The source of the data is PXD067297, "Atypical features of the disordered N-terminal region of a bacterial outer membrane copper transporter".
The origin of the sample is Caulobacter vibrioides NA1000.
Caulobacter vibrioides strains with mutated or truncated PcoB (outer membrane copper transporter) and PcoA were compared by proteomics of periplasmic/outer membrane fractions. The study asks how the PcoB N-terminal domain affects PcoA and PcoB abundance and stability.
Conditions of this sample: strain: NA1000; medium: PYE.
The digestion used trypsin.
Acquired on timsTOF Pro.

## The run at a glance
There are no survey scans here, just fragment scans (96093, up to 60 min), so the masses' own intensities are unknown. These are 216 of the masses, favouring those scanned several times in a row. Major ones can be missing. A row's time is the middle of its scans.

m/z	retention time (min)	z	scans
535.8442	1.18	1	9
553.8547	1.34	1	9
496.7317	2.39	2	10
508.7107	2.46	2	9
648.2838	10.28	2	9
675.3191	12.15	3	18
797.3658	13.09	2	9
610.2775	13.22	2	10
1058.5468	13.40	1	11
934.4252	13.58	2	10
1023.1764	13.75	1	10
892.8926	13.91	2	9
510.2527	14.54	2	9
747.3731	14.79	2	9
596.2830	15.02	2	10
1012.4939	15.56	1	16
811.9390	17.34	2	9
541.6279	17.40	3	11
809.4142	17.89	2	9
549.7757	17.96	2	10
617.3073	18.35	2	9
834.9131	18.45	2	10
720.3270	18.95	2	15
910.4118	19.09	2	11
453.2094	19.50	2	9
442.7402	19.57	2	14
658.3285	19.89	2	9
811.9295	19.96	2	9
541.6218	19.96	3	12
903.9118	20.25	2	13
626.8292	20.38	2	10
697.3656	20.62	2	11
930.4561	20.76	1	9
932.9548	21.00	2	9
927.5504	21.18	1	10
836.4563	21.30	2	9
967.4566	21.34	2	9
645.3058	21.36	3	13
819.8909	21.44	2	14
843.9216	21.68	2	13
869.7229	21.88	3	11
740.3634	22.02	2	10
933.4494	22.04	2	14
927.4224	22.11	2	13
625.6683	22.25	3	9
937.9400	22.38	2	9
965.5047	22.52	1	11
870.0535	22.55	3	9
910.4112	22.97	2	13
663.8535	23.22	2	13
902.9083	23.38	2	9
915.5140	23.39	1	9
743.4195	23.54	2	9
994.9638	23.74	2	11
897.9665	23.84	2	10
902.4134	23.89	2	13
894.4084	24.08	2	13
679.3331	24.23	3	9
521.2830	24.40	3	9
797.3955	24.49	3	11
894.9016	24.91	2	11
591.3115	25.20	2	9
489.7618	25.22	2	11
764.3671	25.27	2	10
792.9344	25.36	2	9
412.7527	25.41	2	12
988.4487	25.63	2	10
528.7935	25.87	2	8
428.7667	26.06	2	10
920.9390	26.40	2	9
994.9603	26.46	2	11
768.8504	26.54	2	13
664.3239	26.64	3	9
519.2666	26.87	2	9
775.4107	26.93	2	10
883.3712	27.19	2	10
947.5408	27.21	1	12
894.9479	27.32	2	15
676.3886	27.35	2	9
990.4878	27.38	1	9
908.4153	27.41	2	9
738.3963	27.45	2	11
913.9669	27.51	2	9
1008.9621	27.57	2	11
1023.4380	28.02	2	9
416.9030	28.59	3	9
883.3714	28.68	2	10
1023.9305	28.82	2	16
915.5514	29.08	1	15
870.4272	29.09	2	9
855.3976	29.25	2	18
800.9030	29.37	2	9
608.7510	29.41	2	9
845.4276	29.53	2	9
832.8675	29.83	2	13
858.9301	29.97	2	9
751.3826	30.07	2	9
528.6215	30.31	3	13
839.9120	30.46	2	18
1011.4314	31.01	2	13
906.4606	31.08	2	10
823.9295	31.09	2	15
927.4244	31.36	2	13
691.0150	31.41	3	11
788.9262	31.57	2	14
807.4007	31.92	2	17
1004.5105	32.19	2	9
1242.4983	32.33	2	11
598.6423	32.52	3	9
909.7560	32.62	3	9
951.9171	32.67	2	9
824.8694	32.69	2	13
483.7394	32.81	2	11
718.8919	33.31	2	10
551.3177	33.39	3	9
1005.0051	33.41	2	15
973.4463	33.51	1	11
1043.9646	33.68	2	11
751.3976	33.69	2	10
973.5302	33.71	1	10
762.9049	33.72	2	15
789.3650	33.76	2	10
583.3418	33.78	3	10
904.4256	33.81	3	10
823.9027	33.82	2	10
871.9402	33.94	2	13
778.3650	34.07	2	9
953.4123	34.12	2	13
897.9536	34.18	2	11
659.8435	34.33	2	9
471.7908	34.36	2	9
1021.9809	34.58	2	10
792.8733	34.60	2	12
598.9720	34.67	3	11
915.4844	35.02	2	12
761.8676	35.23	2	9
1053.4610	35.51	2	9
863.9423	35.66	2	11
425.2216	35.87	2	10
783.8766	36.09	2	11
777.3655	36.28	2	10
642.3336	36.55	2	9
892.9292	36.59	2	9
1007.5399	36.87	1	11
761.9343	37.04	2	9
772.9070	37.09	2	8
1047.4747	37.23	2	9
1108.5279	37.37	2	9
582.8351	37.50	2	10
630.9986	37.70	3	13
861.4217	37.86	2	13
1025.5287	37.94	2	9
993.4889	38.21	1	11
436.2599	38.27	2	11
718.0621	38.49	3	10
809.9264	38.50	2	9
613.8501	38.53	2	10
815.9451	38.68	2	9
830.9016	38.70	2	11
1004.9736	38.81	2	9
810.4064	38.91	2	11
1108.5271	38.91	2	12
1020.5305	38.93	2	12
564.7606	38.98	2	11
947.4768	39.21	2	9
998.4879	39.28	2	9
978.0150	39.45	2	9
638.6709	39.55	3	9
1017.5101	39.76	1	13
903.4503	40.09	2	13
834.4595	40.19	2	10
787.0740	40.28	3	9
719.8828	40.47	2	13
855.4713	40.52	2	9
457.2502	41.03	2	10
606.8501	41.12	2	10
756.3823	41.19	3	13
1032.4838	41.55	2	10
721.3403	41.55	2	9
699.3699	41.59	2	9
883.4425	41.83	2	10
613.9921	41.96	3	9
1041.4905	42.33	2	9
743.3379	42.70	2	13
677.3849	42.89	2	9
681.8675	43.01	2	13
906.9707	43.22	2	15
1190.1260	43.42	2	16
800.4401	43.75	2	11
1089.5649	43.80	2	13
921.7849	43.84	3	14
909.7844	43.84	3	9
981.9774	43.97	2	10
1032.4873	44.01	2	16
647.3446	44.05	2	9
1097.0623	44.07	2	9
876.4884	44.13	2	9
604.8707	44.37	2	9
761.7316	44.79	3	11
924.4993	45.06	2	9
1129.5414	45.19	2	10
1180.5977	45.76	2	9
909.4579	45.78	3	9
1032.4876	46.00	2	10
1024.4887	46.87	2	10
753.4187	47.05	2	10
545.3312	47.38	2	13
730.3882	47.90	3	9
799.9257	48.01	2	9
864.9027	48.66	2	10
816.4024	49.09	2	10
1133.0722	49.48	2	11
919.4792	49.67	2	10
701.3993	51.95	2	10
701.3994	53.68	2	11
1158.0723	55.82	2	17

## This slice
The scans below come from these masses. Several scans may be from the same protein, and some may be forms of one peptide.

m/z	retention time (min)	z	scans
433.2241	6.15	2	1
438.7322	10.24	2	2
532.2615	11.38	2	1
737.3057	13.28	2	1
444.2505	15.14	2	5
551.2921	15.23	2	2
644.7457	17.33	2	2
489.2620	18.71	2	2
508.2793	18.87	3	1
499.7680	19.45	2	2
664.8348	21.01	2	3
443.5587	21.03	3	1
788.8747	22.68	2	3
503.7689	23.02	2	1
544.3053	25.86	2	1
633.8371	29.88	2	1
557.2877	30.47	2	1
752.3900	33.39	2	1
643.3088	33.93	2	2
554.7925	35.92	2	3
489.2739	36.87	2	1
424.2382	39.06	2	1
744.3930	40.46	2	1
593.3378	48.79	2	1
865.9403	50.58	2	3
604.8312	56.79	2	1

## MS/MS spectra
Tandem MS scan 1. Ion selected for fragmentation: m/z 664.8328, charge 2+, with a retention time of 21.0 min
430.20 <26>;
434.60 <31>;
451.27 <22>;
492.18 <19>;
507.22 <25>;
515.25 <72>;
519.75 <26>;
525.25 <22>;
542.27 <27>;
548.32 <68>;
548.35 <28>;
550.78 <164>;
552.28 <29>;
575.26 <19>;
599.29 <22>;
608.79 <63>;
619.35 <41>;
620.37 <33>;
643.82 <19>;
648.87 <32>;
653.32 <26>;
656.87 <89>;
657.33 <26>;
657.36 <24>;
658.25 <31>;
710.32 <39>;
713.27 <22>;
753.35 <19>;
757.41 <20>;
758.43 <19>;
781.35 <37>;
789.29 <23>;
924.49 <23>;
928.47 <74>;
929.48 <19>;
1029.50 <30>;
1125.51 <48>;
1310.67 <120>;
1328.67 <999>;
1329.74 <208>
Peak annotations:
mz,ion
451.27,y3 +LYR
548.32,y4 +P
619.35,y5 +A
928.47,y8 +GDH
1029.50,y9 +T
515.25,y9++
550.78,y10++ +A
710.32,b7
781.35,b8 +A
542.27,y10-NH3++
599.29,y11-H2O++
753.35,a8
1328.67,prec
Hits:
1) LDATGDHAPLYR (prob. 99%)
Protein: GntR-family transcriptional regulator (CCNA_00454, A0A0H3C5X5)

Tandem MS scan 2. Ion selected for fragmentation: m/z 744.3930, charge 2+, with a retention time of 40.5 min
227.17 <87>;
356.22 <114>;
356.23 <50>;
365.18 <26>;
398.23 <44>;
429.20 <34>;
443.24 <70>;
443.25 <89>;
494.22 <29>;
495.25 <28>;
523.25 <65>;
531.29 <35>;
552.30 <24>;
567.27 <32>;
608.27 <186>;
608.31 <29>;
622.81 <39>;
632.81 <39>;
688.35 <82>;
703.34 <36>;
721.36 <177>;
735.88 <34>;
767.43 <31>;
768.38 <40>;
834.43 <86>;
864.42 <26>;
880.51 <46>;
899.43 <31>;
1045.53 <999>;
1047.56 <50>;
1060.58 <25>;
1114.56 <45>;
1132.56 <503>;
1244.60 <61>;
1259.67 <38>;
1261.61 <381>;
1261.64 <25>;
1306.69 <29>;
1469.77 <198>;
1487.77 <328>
Peak annotations:
mz,ion
365.18,y3 +MSK
608.27,y5 +NE
721.36,y6 +L
834.43,y7 +L
1045.53,y9 +PN
1132.56,y10 +S
1261.61,y11 +E
227.17,b2 +LI
356.22,b3 +E
443.25,b4 +S
767.43,b7 +PNL
880.51,b8 +L
703.34,y6-H2O
1114.56,y10-H2O
735.88,prec-NH3++
1487.77,prec
Hits:
1) LIESPNLLNEMSK (prob. 99%)
Protein: GT1-family glycosyltransferase (CCNA_00469, A0A0H3C3T2)

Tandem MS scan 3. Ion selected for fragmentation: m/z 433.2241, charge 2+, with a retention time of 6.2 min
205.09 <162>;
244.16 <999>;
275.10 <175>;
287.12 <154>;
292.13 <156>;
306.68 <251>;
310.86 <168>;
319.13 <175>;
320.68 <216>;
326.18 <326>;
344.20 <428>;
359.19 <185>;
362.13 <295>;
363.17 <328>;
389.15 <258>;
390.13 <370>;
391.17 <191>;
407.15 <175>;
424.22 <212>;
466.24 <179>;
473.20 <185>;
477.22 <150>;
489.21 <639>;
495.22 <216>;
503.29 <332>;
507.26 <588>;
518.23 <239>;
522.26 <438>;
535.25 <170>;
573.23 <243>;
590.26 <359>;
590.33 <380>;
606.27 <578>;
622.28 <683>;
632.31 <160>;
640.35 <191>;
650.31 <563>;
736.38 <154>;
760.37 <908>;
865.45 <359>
Peak annotations:
mz,ion
244.16,y2 +PK
359.19,y3 +D
522.26,y4 +Y
650.31,y5 +Q
344.20,b3 +SKQ
507.26,b4 +Y
622.28,b5 +D
632.31,y5-H2O
326.18,b3-H2O
424.22,prec-H2O++
Hits:
1) SKQYDPK (prob. 90%)
Protein: GT1-family glycosyltransferase (CCNA_00469, A0A0H3C3T2)

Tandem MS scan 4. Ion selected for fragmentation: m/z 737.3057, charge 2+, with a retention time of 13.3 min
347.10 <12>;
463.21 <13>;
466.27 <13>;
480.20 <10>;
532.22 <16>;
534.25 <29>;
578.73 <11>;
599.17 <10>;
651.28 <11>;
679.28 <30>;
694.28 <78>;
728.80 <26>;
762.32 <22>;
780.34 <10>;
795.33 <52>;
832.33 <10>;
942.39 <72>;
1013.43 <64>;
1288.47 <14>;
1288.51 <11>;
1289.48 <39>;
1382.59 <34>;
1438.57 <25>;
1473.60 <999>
Peak annotations:
mz,ion
463.21,y3 +QC(+57.02)R
534.25,y4 +A
694.28,y5 +C(+57.02)
795.33,y6 +T
942.39,y7 +F
1013.43,y8 +A
1288.47,y10 +DC(+57.02)
532.22,b5
679.28,b6 +F
780.34,b7 +T
578.73,y9-NH3++
762.32,b7-H2O
728.80,prec-NH3++
1473.60,prec
Hits:
1) GKDC(+57.02)AFTC(+57.02)AQC(+57.02)R (prob. 99%)
Protein: GT1-family glycosyltransferase (CCNA_00469, A0A0H3C3T2)

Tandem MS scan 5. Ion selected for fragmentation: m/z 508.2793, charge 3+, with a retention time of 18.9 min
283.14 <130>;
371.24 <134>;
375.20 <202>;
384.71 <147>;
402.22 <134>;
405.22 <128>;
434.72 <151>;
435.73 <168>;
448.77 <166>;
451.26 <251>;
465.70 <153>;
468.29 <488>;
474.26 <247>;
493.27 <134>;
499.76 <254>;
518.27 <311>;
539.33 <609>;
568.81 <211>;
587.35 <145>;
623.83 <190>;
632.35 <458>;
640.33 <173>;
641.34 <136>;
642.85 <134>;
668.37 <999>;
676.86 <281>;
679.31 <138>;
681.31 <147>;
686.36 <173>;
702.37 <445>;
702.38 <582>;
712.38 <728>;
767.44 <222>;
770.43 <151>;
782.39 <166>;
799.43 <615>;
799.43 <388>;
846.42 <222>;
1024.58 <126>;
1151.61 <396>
Peak annotations:
mz,ion
371.24,y3 +PVR
468.29,y4 +P
539.33,y5 +A
668.37,y6 +E
767.44,y7 +V
1024.58,y9 +EK
641.34,y11++ +EQ
676.86,y12++ +A
712.38,y13++ +A
451.26,y4-NH3
Hits:
1) VAAEQEKVEAPPVR (prob. 99%)
Protein: Uncharacterized protein (CCNA_00728, A0A0H3C6F9)

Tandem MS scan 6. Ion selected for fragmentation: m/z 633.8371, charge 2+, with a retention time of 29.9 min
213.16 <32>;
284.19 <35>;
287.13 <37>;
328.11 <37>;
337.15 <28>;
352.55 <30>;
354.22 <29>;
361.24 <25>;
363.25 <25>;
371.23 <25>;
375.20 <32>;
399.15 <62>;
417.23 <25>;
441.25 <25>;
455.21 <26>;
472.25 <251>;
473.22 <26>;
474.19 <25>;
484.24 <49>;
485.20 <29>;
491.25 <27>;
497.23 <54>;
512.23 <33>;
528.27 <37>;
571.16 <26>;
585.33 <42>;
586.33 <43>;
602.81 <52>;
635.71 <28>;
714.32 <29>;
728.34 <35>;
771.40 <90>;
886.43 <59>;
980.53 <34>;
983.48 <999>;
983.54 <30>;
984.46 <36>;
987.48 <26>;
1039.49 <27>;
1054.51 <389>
Peak annotations:
mz,ion
375.20,y3 +AER
472.25,y4 +P
585.33,y5 +L
771.40,y7 +DA
886.43,y8 +D
983.48,y9 +P
1054.51,y10 +A
213.16,b2 +VL
284.19,b3 +A
287.13,y2-NH3
399.15,internal APDD
Hits:
1) VLAPDDALPAER (prob. 99%)
Protein: GntR-family transcriptional regulator (CCNA_00454, A0A0H3C5X5)

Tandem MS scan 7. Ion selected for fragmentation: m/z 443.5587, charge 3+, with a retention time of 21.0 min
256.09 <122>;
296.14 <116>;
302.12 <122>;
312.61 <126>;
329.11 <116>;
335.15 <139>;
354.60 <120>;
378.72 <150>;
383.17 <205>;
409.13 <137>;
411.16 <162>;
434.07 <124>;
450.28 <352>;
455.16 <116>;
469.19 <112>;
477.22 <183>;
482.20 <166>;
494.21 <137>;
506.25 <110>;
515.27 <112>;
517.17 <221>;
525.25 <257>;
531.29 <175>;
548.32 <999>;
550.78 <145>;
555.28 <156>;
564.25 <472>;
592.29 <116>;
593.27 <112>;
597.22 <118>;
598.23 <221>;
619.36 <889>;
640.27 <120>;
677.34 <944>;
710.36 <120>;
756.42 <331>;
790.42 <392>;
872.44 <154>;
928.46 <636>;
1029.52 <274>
The same neutral mass as scan 1, at another charge and at about the same time. Shared peaks include that scan's y4, y5, y8, y9 and y10++.
Peak annotations:
mz,ion
548.32,y4
619.36,y5 +A
756.42,y6 +H
378.72,y6++
928.46,y8 +GD
1029.52,y9 +T
550.78,y10++ +A
531.29,y4-NH3
506.25,y9-H2O++
411.16,internal TGDH
Hits:
1) LDATGDHAPLYR (prob. 99%)
Protein: GntR-family transcriptional regulator (CCNA_00454, A0A0H3C5X5)

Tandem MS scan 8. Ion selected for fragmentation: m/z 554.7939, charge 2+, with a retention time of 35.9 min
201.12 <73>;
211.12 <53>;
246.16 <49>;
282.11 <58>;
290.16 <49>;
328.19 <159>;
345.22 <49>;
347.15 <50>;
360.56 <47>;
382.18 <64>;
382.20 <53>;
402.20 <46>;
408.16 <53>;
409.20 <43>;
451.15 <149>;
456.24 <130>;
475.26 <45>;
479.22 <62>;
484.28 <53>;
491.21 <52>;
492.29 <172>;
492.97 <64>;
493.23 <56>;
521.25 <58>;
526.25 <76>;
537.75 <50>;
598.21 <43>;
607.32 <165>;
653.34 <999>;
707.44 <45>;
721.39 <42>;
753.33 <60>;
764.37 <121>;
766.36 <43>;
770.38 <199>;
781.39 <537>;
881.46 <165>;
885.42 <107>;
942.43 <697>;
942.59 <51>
Peak annotations:
mz,ion
246.16,y2 +AR
653.34,y5 +PYF
781.39,y6 +Q
328.19,b3 +DLV
456.24,b4 +Q
764.37,y6-NH3
201.12,a2
382.18,internal YFA
Hits:
1) DLVQPYFAR (prob. 90%)
Protein: Uncharacterized protein (CCNA_00728, A0A0H3C6F9)

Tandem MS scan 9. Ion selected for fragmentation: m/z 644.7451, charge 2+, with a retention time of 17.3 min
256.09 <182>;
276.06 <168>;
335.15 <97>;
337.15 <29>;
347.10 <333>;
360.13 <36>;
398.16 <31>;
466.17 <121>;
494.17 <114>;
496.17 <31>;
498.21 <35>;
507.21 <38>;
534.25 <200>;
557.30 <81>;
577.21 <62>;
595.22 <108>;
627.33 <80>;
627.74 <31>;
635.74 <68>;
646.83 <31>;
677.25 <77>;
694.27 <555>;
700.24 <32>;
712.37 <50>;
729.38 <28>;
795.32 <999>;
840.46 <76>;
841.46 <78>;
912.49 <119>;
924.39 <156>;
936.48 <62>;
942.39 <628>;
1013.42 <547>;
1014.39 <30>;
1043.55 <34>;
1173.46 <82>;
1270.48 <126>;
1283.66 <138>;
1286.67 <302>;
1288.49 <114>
Relative to scan 4, the neutral mass is about 185.12 Da lighter. The peaks in common include scan 4's y4, y5, y6, y7 and y8. Shifted by that mass: that scan's b5 to 347.10 (b3 here), b6 to 494.17 (b4 here), b7 to 595.22 (b5 here).
Peak annotations:
mz,ion
335.15,y2 +C(+57.02)R
534.25,y4 +AQ
694.27,y5 +C(+57.02)
795.32,y6 +T
398.16,y6++
942.39,y7 +F
1013.42,y8 +A
507.21,y8++
1173.46,y9 +C(+57.02)
276.06,b2 +DC(+57.02)
347.10,b3 +A
494.17,b4 +F
595.22,b5 +T
677.25,y5-NH3
498.21,y8-H2O++
577.21,b5-H2O
466.17,a4
635.74,prec-H2O++
1288.49,prec
360.13,internal C(+57.02)AQ
Hits:
1) DC(+57.02)AFTC(+57.02)AQC(+57.02)R (prob. 99%)
Protein: GT1-family glycosyltransferase (CCNA_00469, A0A0H3C3T2)

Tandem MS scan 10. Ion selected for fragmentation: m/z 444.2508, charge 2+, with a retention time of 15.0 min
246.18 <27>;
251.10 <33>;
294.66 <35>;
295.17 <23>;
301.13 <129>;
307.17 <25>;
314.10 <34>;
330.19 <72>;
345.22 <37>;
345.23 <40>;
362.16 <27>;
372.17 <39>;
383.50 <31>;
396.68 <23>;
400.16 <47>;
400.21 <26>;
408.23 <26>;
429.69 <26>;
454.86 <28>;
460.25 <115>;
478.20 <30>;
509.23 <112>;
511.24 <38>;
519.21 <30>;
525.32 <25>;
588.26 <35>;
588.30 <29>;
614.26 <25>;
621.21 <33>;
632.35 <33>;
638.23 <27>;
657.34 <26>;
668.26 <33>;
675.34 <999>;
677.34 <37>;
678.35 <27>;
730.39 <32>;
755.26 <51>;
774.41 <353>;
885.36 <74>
Peak annotations:
mz,ion
345.23,y3 +GIR
460.25,y4 +D
588.30,y5 +Q
294.66,y5++
675.34,y6 +S
774.41,y7 +V
657.34,y6-H2O
Hits:
1) IVSQDGIR (prob. 90%)
Protein: Uncharacterized protein (CCNA_00728, A0A0H3C6F9)

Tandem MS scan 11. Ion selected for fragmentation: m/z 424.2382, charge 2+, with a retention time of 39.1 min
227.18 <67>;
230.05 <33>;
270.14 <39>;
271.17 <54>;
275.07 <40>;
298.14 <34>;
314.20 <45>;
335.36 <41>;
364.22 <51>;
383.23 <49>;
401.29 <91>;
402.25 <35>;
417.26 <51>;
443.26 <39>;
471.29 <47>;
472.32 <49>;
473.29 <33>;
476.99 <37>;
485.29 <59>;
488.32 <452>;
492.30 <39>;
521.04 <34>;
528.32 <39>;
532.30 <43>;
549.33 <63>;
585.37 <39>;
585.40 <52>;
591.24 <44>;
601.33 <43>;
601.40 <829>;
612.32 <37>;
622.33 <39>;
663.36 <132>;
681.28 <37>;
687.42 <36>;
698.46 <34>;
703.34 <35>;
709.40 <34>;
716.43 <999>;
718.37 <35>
Peak annotations:
mz,ion
401.29,y3 +ILR
488.32,y4 +S
601.40,y5 +L
716.43,y6 +D
271.17,y2-NH3
471.29,y4-NH3
227.18,internal IL
Hits:
1) MDLSILR (prob. 99%)
Protein: AsnC-family transcriptional regulator (CCNA_02981, A0A0H3CB46)

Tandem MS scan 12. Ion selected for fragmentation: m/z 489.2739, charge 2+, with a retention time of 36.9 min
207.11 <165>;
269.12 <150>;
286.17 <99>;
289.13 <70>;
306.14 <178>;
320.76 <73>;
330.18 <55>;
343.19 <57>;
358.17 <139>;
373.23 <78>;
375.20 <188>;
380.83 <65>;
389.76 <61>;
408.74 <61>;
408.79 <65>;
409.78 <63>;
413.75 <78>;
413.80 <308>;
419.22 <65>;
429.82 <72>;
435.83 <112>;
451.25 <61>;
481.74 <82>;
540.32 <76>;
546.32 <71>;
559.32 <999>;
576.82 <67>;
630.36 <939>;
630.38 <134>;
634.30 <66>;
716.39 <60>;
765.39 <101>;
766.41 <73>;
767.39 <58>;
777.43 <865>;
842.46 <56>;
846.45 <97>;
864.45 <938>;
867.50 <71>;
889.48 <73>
Peak annotations:
mz,ion
375.20,y3 +AER
559.32,y5 +AL
630.36,y6 +A
777.43,y7 +F
864.45,y8 +S
419.22,b4
358.17,y3-NH3
846.45,y8-H2O
330.18,b3-H2O
306.14,internal SFA
Hits:
1) ISFAALAER (prob. 99%)
Protein: AsnC-family transcriptional regulator (CCNA_02981, A0A0H3CB46)

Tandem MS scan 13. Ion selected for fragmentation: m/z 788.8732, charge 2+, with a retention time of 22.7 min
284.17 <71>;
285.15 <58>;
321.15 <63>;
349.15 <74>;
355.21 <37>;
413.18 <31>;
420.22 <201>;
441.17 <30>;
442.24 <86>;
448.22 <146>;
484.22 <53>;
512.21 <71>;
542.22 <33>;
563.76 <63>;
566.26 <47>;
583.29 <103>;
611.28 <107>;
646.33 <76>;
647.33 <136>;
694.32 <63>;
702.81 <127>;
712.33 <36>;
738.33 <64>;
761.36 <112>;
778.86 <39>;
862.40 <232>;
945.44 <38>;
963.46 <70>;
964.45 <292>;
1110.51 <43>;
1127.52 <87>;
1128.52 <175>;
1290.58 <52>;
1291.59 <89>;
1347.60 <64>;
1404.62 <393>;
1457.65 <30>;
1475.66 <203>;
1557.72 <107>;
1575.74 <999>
Peak annotations: none
Hits: no reliable match
Several fragments fit a peptide of similar m/z: VAGGYYTTDGFSAHK [z=2] - y2 284.17, b4 285.15, y3 355.21, y4 442.24, b5 448.22, b6 611.28, y6 646.33, b7 712.33, y7 761.36, y8 862.40, y9 963.46

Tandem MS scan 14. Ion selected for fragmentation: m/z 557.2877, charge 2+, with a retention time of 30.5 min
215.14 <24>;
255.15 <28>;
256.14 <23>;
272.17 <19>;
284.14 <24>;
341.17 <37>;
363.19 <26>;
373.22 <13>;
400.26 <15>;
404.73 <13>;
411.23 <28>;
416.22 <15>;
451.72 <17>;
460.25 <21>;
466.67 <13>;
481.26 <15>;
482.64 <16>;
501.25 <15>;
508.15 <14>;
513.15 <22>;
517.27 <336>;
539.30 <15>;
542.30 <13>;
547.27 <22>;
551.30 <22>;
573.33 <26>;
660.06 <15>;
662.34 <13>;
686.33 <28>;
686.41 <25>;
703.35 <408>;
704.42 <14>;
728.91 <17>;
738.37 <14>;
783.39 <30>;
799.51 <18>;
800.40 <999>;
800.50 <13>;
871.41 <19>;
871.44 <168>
Peak annotations:
mz,ion
272.17,y2 +PR
373.22,y3 +T
460.25,y4 +S
517.27,y5 +G
703.35,y6 +W
800.40,y7 +P
871.44,y8 +A
411.23,b4
255.15,y2-NH3
686.33,y6-NH3
783.39,y7-NH3
215.14,a2
Hits:
1) ELAPWGSTPR (prob. 99%)
Protein: Uncharacterized protein (CCNA_00728, A0A0H3C6F9)

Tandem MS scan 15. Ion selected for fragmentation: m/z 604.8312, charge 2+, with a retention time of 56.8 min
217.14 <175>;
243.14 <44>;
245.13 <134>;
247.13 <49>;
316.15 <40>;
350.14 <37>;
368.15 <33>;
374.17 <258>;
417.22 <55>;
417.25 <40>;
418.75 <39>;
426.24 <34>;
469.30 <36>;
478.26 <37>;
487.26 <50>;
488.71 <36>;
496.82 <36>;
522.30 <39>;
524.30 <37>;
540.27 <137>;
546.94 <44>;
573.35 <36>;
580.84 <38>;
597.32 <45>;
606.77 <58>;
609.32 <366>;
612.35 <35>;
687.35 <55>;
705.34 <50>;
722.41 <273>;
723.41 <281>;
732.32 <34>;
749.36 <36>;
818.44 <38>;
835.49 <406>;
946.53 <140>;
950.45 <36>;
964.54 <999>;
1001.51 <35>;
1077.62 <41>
Peak annotations:
mz,ion
522.30,y4
609.32,y5 +S
722.41,y6 +L
835.49,y7 +I
964.54,y8 +E
1077.62,y9 +I
245.13,b2 +MI
374.17,b3 +E
487.26,b4 +I
946.53,y8-H2O
217.14,a2
243.14,internal IE
316.15,internal LSD
350.14,internal SDF
Hits:
1) MIEILSDFLK (prob. 99%)
Protein: GT1-family glycosyltransferase (CCNA_00469, A0A0H3C3T2)

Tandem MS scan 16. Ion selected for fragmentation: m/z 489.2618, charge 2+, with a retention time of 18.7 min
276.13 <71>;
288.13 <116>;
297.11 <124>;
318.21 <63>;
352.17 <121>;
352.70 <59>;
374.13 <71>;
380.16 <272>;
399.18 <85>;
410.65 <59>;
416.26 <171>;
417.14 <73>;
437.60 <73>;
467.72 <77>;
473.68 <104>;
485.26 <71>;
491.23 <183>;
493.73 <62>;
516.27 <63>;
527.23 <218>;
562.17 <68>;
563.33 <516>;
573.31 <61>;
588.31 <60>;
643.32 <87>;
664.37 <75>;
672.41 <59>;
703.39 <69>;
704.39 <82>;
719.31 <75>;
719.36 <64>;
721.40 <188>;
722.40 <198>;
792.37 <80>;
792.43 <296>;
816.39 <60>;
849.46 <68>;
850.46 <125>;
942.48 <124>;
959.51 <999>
Peak annotations:
mz,ion
416.26,y4
563.33,y5 +F
664.37,y6 +T
721.40,y7 +G
792.43,y8 +A
849.46,y9 +G
703.39,y7-H2O
643.32,b7-H2O
Hits:
1) QGAGTFVAAR (prob. 99%)
Protein: GntR-family transcriptional regulator (CCNA_00454, A0A0H3C5X5)

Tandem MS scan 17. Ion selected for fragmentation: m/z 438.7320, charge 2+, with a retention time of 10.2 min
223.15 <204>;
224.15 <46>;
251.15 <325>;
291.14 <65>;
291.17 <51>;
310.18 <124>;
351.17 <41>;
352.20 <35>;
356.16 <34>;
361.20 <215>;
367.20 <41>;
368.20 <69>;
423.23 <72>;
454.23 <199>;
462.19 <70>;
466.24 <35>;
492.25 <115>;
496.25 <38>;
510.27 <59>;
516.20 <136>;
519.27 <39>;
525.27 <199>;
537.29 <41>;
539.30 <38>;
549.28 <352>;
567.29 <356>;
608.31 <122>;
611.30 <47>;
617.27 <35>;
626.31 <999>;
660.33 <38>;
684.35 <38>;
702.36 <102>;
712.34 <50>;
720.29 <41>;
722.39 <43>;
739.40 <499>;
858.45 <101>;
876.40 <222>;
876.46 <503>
Peak annotations:
mz,ion
310.18,y2 +YK
367.20,y3 +G
454.23,y4 +S
525.27,y5 +A
626.31,y6 +T
739.40,y7 +L
251.15,b2 +HL
352.20,b3 +T
423.23,b4 +A
510.27,b5 +S
567.29,b6 +G
608.31,y6-H2O
361.20,y7-H2O++
492.25,b5-H2O
549.28,b6-H2O
712.34,b7-H2O
223.15,a2
876.46,prec
Hits:
1) HLTASGYK (prob. 99%)
Protein: GT1-family glycosyltransferase (CCNA_00469, A0A0H3C3T2)

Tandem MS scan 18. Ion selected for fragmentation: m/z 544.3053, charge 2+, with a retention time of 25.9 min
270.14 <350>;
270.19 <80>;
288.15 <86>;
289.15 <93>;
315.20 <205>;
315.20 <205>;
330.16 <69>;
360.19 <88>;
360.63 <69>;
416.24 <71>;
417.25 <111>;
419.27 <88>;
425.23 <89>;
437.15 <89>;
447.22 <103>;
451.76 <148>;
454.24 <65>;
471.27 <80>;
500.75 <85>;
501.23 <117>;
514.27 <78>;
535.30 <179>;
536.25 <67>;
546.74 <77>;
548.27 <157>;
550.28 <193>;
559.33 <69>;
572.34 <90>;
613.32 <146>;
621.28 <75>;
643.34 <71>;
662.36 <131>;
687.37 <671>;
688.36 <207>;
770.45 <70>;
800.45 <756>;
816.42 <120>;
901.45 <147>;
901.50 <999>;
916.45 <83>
Peak annotations:
mz,ion
315.20,y3 +PAK
572.34,y6 +GVT
687.37,y7 +D
800.45,y8 +L
901.50,y9 +T
288.15,b3 +SVT
270.14,b3-H2O
535.30,prec-H2O++
330.16,internal TLD
Hits:
1) SVTLDGVTPAK (prob. 99%)
Protein: Uncharacterized protein (CCNA_00728, A0A0H3C6F9)

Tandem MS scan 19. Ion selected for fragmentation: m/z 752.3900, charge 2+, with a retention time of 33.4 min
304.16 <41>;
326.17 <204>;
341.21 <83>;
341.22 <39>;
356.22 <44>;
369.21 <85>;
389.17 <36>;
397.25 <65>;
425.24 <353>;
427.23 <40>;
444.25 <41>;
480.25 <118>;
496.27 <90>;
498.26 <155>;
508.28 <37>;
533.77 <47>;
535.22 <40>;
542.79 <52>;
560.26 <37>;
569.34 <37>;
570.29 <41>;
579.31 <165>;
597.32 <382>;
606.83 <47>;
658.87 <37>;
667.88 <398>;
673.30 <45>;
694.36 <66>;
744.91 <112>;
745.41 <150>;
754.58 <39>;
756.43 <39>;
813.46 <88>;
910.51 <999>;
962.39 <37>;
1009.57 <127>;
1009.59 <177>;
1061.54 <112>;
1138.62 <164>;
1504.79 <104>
Peak annotations:
mz,ion
1061.54,y9
356.22,b3 +LIE
425.24,b4-H2O
Hits:
1) LIESPNLLNEM(+15.99)SK (prob. 60%)
Protein: GT1-family glycosyltransferase (CCNA_00469, A0A0H3C3T2), if the peptide is right

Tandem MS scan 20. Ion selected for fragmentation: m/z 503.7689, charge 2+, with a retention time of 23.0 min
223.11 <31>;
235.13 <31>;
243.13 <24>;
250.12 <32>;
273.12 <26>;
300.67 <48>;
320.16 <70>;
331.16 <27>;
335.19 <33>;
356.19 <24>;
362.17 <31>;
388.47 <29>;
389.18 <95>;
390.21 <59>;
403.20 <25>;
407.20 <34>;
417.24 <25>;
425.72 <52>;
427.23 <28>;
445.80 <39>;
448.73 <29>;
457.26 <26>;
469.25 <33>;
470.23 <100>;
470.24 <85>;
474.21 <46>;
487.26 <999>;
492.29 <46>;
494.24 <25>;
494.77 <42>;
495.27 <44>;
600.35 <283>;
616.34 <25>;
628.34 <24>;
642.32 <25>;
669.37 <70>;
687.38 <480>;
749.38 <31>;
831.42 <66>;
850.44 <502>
Peak annotations:
mz,ion
390.21,y3 +SQR
487.26,y4 +P
600.35,y5 +L
300.67,y5++
687.38,y6 +S
850.44,y7 +Y
425.72,y7++
320.16,b3 +GVY
407.20,b4 +S
469.25,y4-H2O
470.23,y4-NH3
669.37,y6-H2O
335.19,y6-H2O++
389.18,b4-H2O
494.77,prec-H2O++
495.27,prec-H2O++ iso1
Hits:
1) GVYSLPSQR (prob. 99%)
Protein: Uncharacterized protein (CCNA_00728, A0A0H3C6F9)

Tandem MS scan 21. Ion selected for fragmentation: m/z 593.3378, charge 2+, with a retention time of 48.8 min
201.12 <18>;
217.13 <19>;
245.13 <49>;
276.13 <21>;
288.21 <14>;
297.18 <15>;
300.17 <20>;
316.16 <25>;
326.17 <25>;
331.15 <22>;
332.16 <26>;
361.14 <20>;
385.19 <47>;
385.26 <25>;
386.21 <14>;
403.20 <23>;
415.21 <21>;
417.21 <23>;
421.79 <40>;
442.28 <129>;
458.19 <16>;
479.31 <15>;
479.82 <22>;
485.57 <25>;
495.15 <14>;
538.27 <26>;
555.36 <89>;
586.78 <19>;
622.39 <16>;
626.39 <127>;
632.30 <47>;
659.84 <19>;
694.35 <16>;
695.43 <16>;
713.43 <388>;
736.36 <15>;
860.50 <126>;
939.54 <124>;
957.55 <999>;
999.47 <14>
Peak annotations:
mz,ion
288.21,y2 +LR
385.26,y3 +P
442.28,y4 +G
555.36,y5 +I
626.39,y6 +A
713.43,y7 +S
860.50,y8 +F
957.55,y9 +P
326.17,b3 +DLP
695.43,y7-H2O
939.54,y9-H2O
201.12,a2
245.13,internal PF
332.16,internal PFS
403.20,internal PFSA
Hits:
1) DLPFSAIGPLR (prob. 99%)
Protein: Uncharacterized protein (CCNA_00728, A0A0H3C6F9)

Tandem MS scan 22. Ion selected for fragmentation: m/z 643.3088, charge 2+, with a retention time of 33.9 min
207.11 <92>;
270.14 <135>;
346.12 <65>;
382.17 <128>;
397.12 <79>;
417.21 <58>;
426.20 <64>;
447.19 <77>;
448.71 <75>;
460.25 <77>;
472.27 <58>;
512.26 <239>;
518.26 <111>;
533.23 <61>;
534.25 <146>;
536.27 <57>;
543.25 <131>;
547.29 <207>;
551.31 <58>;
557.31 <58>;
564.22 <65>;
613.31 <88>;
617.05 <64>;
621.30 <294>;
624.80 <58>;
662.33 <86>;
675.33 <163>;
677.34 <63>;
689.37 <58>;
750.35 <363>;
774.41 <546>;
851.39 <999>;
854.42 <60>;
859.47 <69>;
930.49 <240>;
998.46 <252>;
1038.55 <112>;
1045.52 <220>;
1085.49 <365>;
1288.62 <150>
Peak annotations:
mz,ion
621.30,y5
750.35,y6 +E
851.39,y7 +T
426.20,y7++
998.46,y8 +F
1085.49,y9 +S
543.25,y9++
536.27,b5
534.25,y9-H2O++
270.14,b3-H2O
417.21,b4-H2O
518.26,b5-H2O
346.12,internal TED
447.19,internal DMIS
Hits:
1) LSSFTEDMISR (prob. 99%)
Protein: GntR-family transcriptional regulator (CCNA_00454, A0A0H3C5X5)

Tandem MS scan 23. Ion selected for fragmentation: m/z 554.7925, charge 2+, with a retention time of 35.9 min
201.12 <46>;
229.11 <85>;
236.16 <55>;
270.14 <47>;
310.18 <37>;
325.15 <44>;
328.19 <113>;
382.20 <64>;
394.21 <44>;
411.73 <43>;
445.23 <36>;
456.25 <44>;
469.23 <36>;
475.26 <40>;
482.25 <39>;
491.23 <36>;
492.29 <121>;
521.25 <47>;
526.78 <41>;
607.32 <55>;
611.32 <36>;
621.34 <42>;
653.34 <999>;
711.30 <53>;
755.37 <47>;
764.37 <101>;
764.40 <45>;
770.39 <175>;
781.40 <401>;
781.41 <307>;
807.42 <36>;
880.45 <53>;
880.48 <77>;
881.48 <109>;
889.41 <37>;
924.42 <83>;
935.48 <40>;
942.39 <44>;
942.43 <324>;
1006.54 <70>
The same precursor as scan 8 and at about the same time. The peaks in common include scan 8's b3, b4, y5 and y6.
Peak annotations:
mz,ion
653.34,y5
781.40,y6 +Q
880.48,y7 +V
229.11,b2 +DL
328.19,b3 +V
456.25,b4 +Q
764.37,y6-NH3
201.12,a2
Hits:
1) DLVQPYFAR (prob. 90%)
Protein: Uncharacterized protein (CCNA_00728, A0A0H3C6F9)

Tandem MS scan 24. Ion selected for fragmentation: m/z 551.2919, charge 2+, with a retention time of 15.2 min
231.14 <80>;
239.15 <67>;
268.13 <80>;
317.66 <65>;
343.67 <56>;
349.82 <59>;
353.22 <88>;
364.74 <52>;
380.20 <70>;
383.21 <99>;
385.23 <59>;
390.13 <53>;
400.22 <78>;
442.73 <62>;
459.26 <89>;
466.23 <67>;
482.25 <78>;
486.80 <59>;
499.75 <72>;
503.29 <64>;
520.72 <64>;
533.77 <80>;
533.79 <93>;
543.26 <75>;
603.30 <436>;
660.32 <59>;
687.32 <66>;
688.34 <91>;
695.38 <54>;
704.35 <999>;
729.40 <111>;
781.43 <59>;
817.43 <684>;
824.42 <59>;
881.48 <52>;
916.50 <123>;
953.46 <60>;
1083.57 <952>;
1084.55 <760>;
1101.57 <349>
Peak annotations:
mz,ion
603.30,y5
704.35,y6 +T
817.43,y7 +I
916.50,y8 +V
687.32,y6-NH3
343.67,y6-H2O++
400.22,y7-H2O++
268.13,b3-NH3
1101.57,prec
Hits:
1) QGVITGYHAR (prob. 99%)
Protein: AsnC-family transcriptional regulator (CCNA_02981, A0A0H3CB46)

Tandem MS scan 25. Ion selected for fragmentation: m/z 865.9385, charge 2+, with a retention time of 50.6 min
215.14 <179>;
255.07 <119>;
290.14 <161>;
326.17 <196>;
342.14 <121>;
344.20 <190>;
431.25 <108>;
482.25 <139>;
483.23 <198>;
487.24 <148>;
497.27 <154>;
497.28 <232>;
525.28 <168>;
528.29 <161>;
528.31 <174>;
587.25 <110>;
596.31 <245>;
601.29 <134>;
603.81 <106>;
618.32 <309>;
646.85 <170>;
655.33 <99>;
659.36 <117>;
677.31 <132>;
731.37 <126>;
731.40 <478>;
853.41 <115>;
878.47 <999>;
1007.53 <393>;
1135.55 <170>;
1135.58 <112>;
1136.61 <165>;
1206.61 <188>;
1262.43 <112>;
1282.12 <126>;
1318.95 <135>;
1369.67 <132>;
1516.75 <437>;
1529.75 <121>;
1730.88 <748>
Peak annotations:
mz,ion
290.14,y2 +DR
618.32,y5 +TQV
731.40,y6 +L
878.47,y7 +F
1007.53,y8 +E
1135.58,y9 +Q
1206.61,y10 +A
603.81,y10++
1369.67,y11 +Y
1516.75,y12 +F
215.14,b2 +IT
525.28,b4 +FY
596.31,b5 +A
853.41,b7 +QE
601.29,y5-NH3
344.20,b3-H2O
497.27,a4
1730.88,prec
Hits:
1) ITFYAQEFLTQVDR (prob. 99%)
Protein: GT1-family glycosyltransferase (CCNA_00469, A0A0H3C3T2)

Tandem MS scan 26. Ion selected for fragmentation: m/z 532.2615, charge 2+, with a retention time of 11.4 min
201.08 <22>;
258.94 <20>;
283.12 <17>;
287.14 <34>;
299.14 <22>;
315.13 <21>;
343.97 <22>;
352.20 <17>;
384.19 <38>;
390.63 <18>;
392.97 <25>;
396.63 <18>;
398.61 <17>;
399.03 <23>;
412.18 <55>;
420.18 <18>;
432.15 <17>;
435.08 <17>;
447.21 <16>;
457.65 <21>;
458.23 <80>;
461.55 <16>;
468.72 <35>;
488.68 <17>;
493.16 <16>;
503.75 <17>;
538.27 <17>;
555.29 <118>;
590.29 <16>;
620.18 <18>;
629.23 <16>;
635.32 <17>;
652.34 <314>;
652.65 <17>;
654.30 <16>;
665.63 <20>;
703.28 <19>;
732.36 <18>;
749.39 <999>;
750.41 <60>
Peak annotations:
mz,ion
458.23,y4
555.29,y5 +P
652.34,y6 +P
749.39,y7 +P
503.75,y10++ +GAE
315.13,b4
412.18,b5 +P
538.27,y5-NH3
635.32,y6-NH3
732.36,y7-NH3
287.14,a4
384.19,a5
201.08,internal AE
Hits:
1) GGAEPPPPEGR (prob. 99%)
Protein: Uncharacterized protein (CCNA_00728, A0A0H3C6F9)

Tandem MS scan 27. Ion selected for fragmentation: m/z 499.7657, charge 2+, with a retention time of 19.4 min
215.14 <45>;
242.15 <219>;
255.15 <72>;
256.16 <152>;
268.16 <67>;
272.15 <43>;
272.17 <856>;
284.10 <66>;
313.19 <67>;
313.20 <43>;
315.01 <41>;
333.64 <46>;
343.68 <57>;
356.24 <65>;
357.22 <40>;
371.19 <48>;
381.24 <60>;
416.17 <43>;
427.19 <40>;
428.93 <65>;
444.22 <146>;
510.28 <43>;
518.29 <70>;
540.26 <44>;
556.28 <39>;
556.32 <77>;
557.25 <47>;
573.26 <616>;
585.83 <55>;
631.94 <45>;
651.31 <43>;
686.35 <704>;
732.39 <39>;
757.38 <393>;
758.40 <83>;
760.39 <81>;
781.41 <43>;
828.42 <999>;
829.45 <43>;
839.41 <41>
Peak annotations:
mz,ion
272.17,y2 +PR
444.22,y4 +GD
573.26,y5 +E
686.35,y6 +L
343.68,y6++
757.38,y7 +A
828.42,y8 +A
242.15,b3 +AVA
313.19,b4 +A
255.15,y2-NH3
427.19,y4-NH3
256.16,internal AAL
371.19,internal ALEG
Hits:
1) AVAALEGDPR (prob. 99%)
Protein: Uncharacterized protein (CCNA_00728, A0A0H3C6F9)

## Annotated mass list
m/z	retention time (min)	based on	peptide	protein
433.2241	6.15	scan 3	SKQYDPK	GT1-family glycosyltransferase (A0A0H3C3T2)
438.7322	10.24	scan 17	HLTASGYK	GT1-family glycosyltransferase (A0A0H3C3T2)
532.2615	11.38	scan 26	GGAEPPPPEGR	Uncharacterized protein (A0A0H3C6F9)
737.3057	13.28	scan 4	GKDC(+57.02)AFTC(+57.02)AQC(+57.02)R	GT1-family glycosyltransferase (A0A0H3C3T2)
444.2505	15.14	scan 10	IVSQDGIR	Uncharacterized protein (A0A0H3C6F9)
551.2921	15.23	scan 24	QGVITGYHAR	AsnC-family transcriptional regulator (A0A0H3CB46)
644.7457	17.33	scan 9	DC(+57.02)AFTC(+57.02)AQC(+57.02)R	GT1-family glycosyltransferase (A0A0H3C3T2)
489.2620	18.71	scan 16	QGAGTFVAAR	GntR-family transcriptional regulator (A0A0H3C5X5)
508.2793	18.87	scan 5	VAAEQEKVEAPPVR	Uncharacterized protein (A0A0H3C6F9)
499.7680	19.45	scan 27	AVAALEGDPR	Uncharacterized protein (A0A0H3C6F9)
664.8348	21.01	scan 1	LDATGDHAPLYR	GntR-family transcriptional regulator (A0A0H3C5X5)
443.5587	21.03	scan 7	LDATGDHAPLYR	GntR-family transcriptional regulator (A0A0H3C5X5)
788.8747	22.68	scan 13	not assigned	-
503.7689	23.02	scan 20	GVYSLPSQR	Uncharacterized protein (A0A0H3C6F9)
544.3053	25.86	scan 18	SVTLDGVTPAK	Uncharacterized protein (A0A0H3C6F9)
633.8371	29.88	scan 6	VLAPDDALPAER	GntR-family transcriptional regulator (A0A0H3C5X5)
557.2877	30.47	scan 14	ELAPWGSTPR	Uncharacterized protein (A0A0H3C6F9)
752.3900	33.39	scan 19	LIESPNLLNEM(+15.99)SK (uncertain)	GT1-family glycosyltransferase (A0A0H3C3T2), if the peptide is right
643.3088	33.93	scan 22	LSSFTEDMISR	GntR-family transcriptional regulator (A0A0H3C5X5)
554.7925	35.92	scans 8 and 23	DLVQPYFAR	Uncharacterized protein (A0A0H3C6F9)
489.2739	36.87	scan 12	ISFAALAER	AsnC-family transcriptional regulator (A0A0H3CB46)
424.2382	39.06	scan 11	MDLSILR	AsnC-family transcriptional regulator (A0A0H3CB46)
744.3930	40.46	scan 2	LIESPNLLNEMSK	GT1-family glycosyltransferase (A0A0H3C3T2)
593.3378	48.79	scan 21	DLPFSAIGPLR	Uncharacterized protein (A0A0H3C6F9)
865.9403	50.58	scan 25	ITFYAQEFLTQVDR	GT1-family glycosyltransferase (A0A0H3C3T2)
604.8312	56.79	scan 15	MIEILSDFLK	GT1-family glycosyltransferase (A0A0H3C3T2)

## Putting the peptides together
- Scans 1, 6, 7, 16 and 22: 4 peptides of GntR-family transcriptional regulator (CCNA_00454, A0A0H3C5X5). These scans cover residues 33-44, 58-69, 99-108 and 116-126 of its 270 residues.
- Scans 2, 3, 4, 9, 15, 17 and 25: 7 peptides of GT1-family glycosyltransferase (CCNA_00469, A0A0H3C3T2). These scans cover residues 28-35, 80-93, 151-162, 359-371, 377-383 and 389-398 of its 407 residues. Scan 19 may belong here too.
- Scans 5, 8, 10, 14, 18, 20, 21, 23, 26 and 27: 9 peptides of Uncharacterized protein (CCNA_00728, A0A0H3C6F9). These scans cover residues 17-27, 117-127, 130-161, 166-174, 208-217 and 263-282 of its 387 residues.
- Scans 11, 12 and 24: 3 peptides of AsnC-family transcriptional regulator (CCNA_02981, A0A0H3CB46). These scans cover residues 7-13, 21-29 and 47-56 of its 152 residues.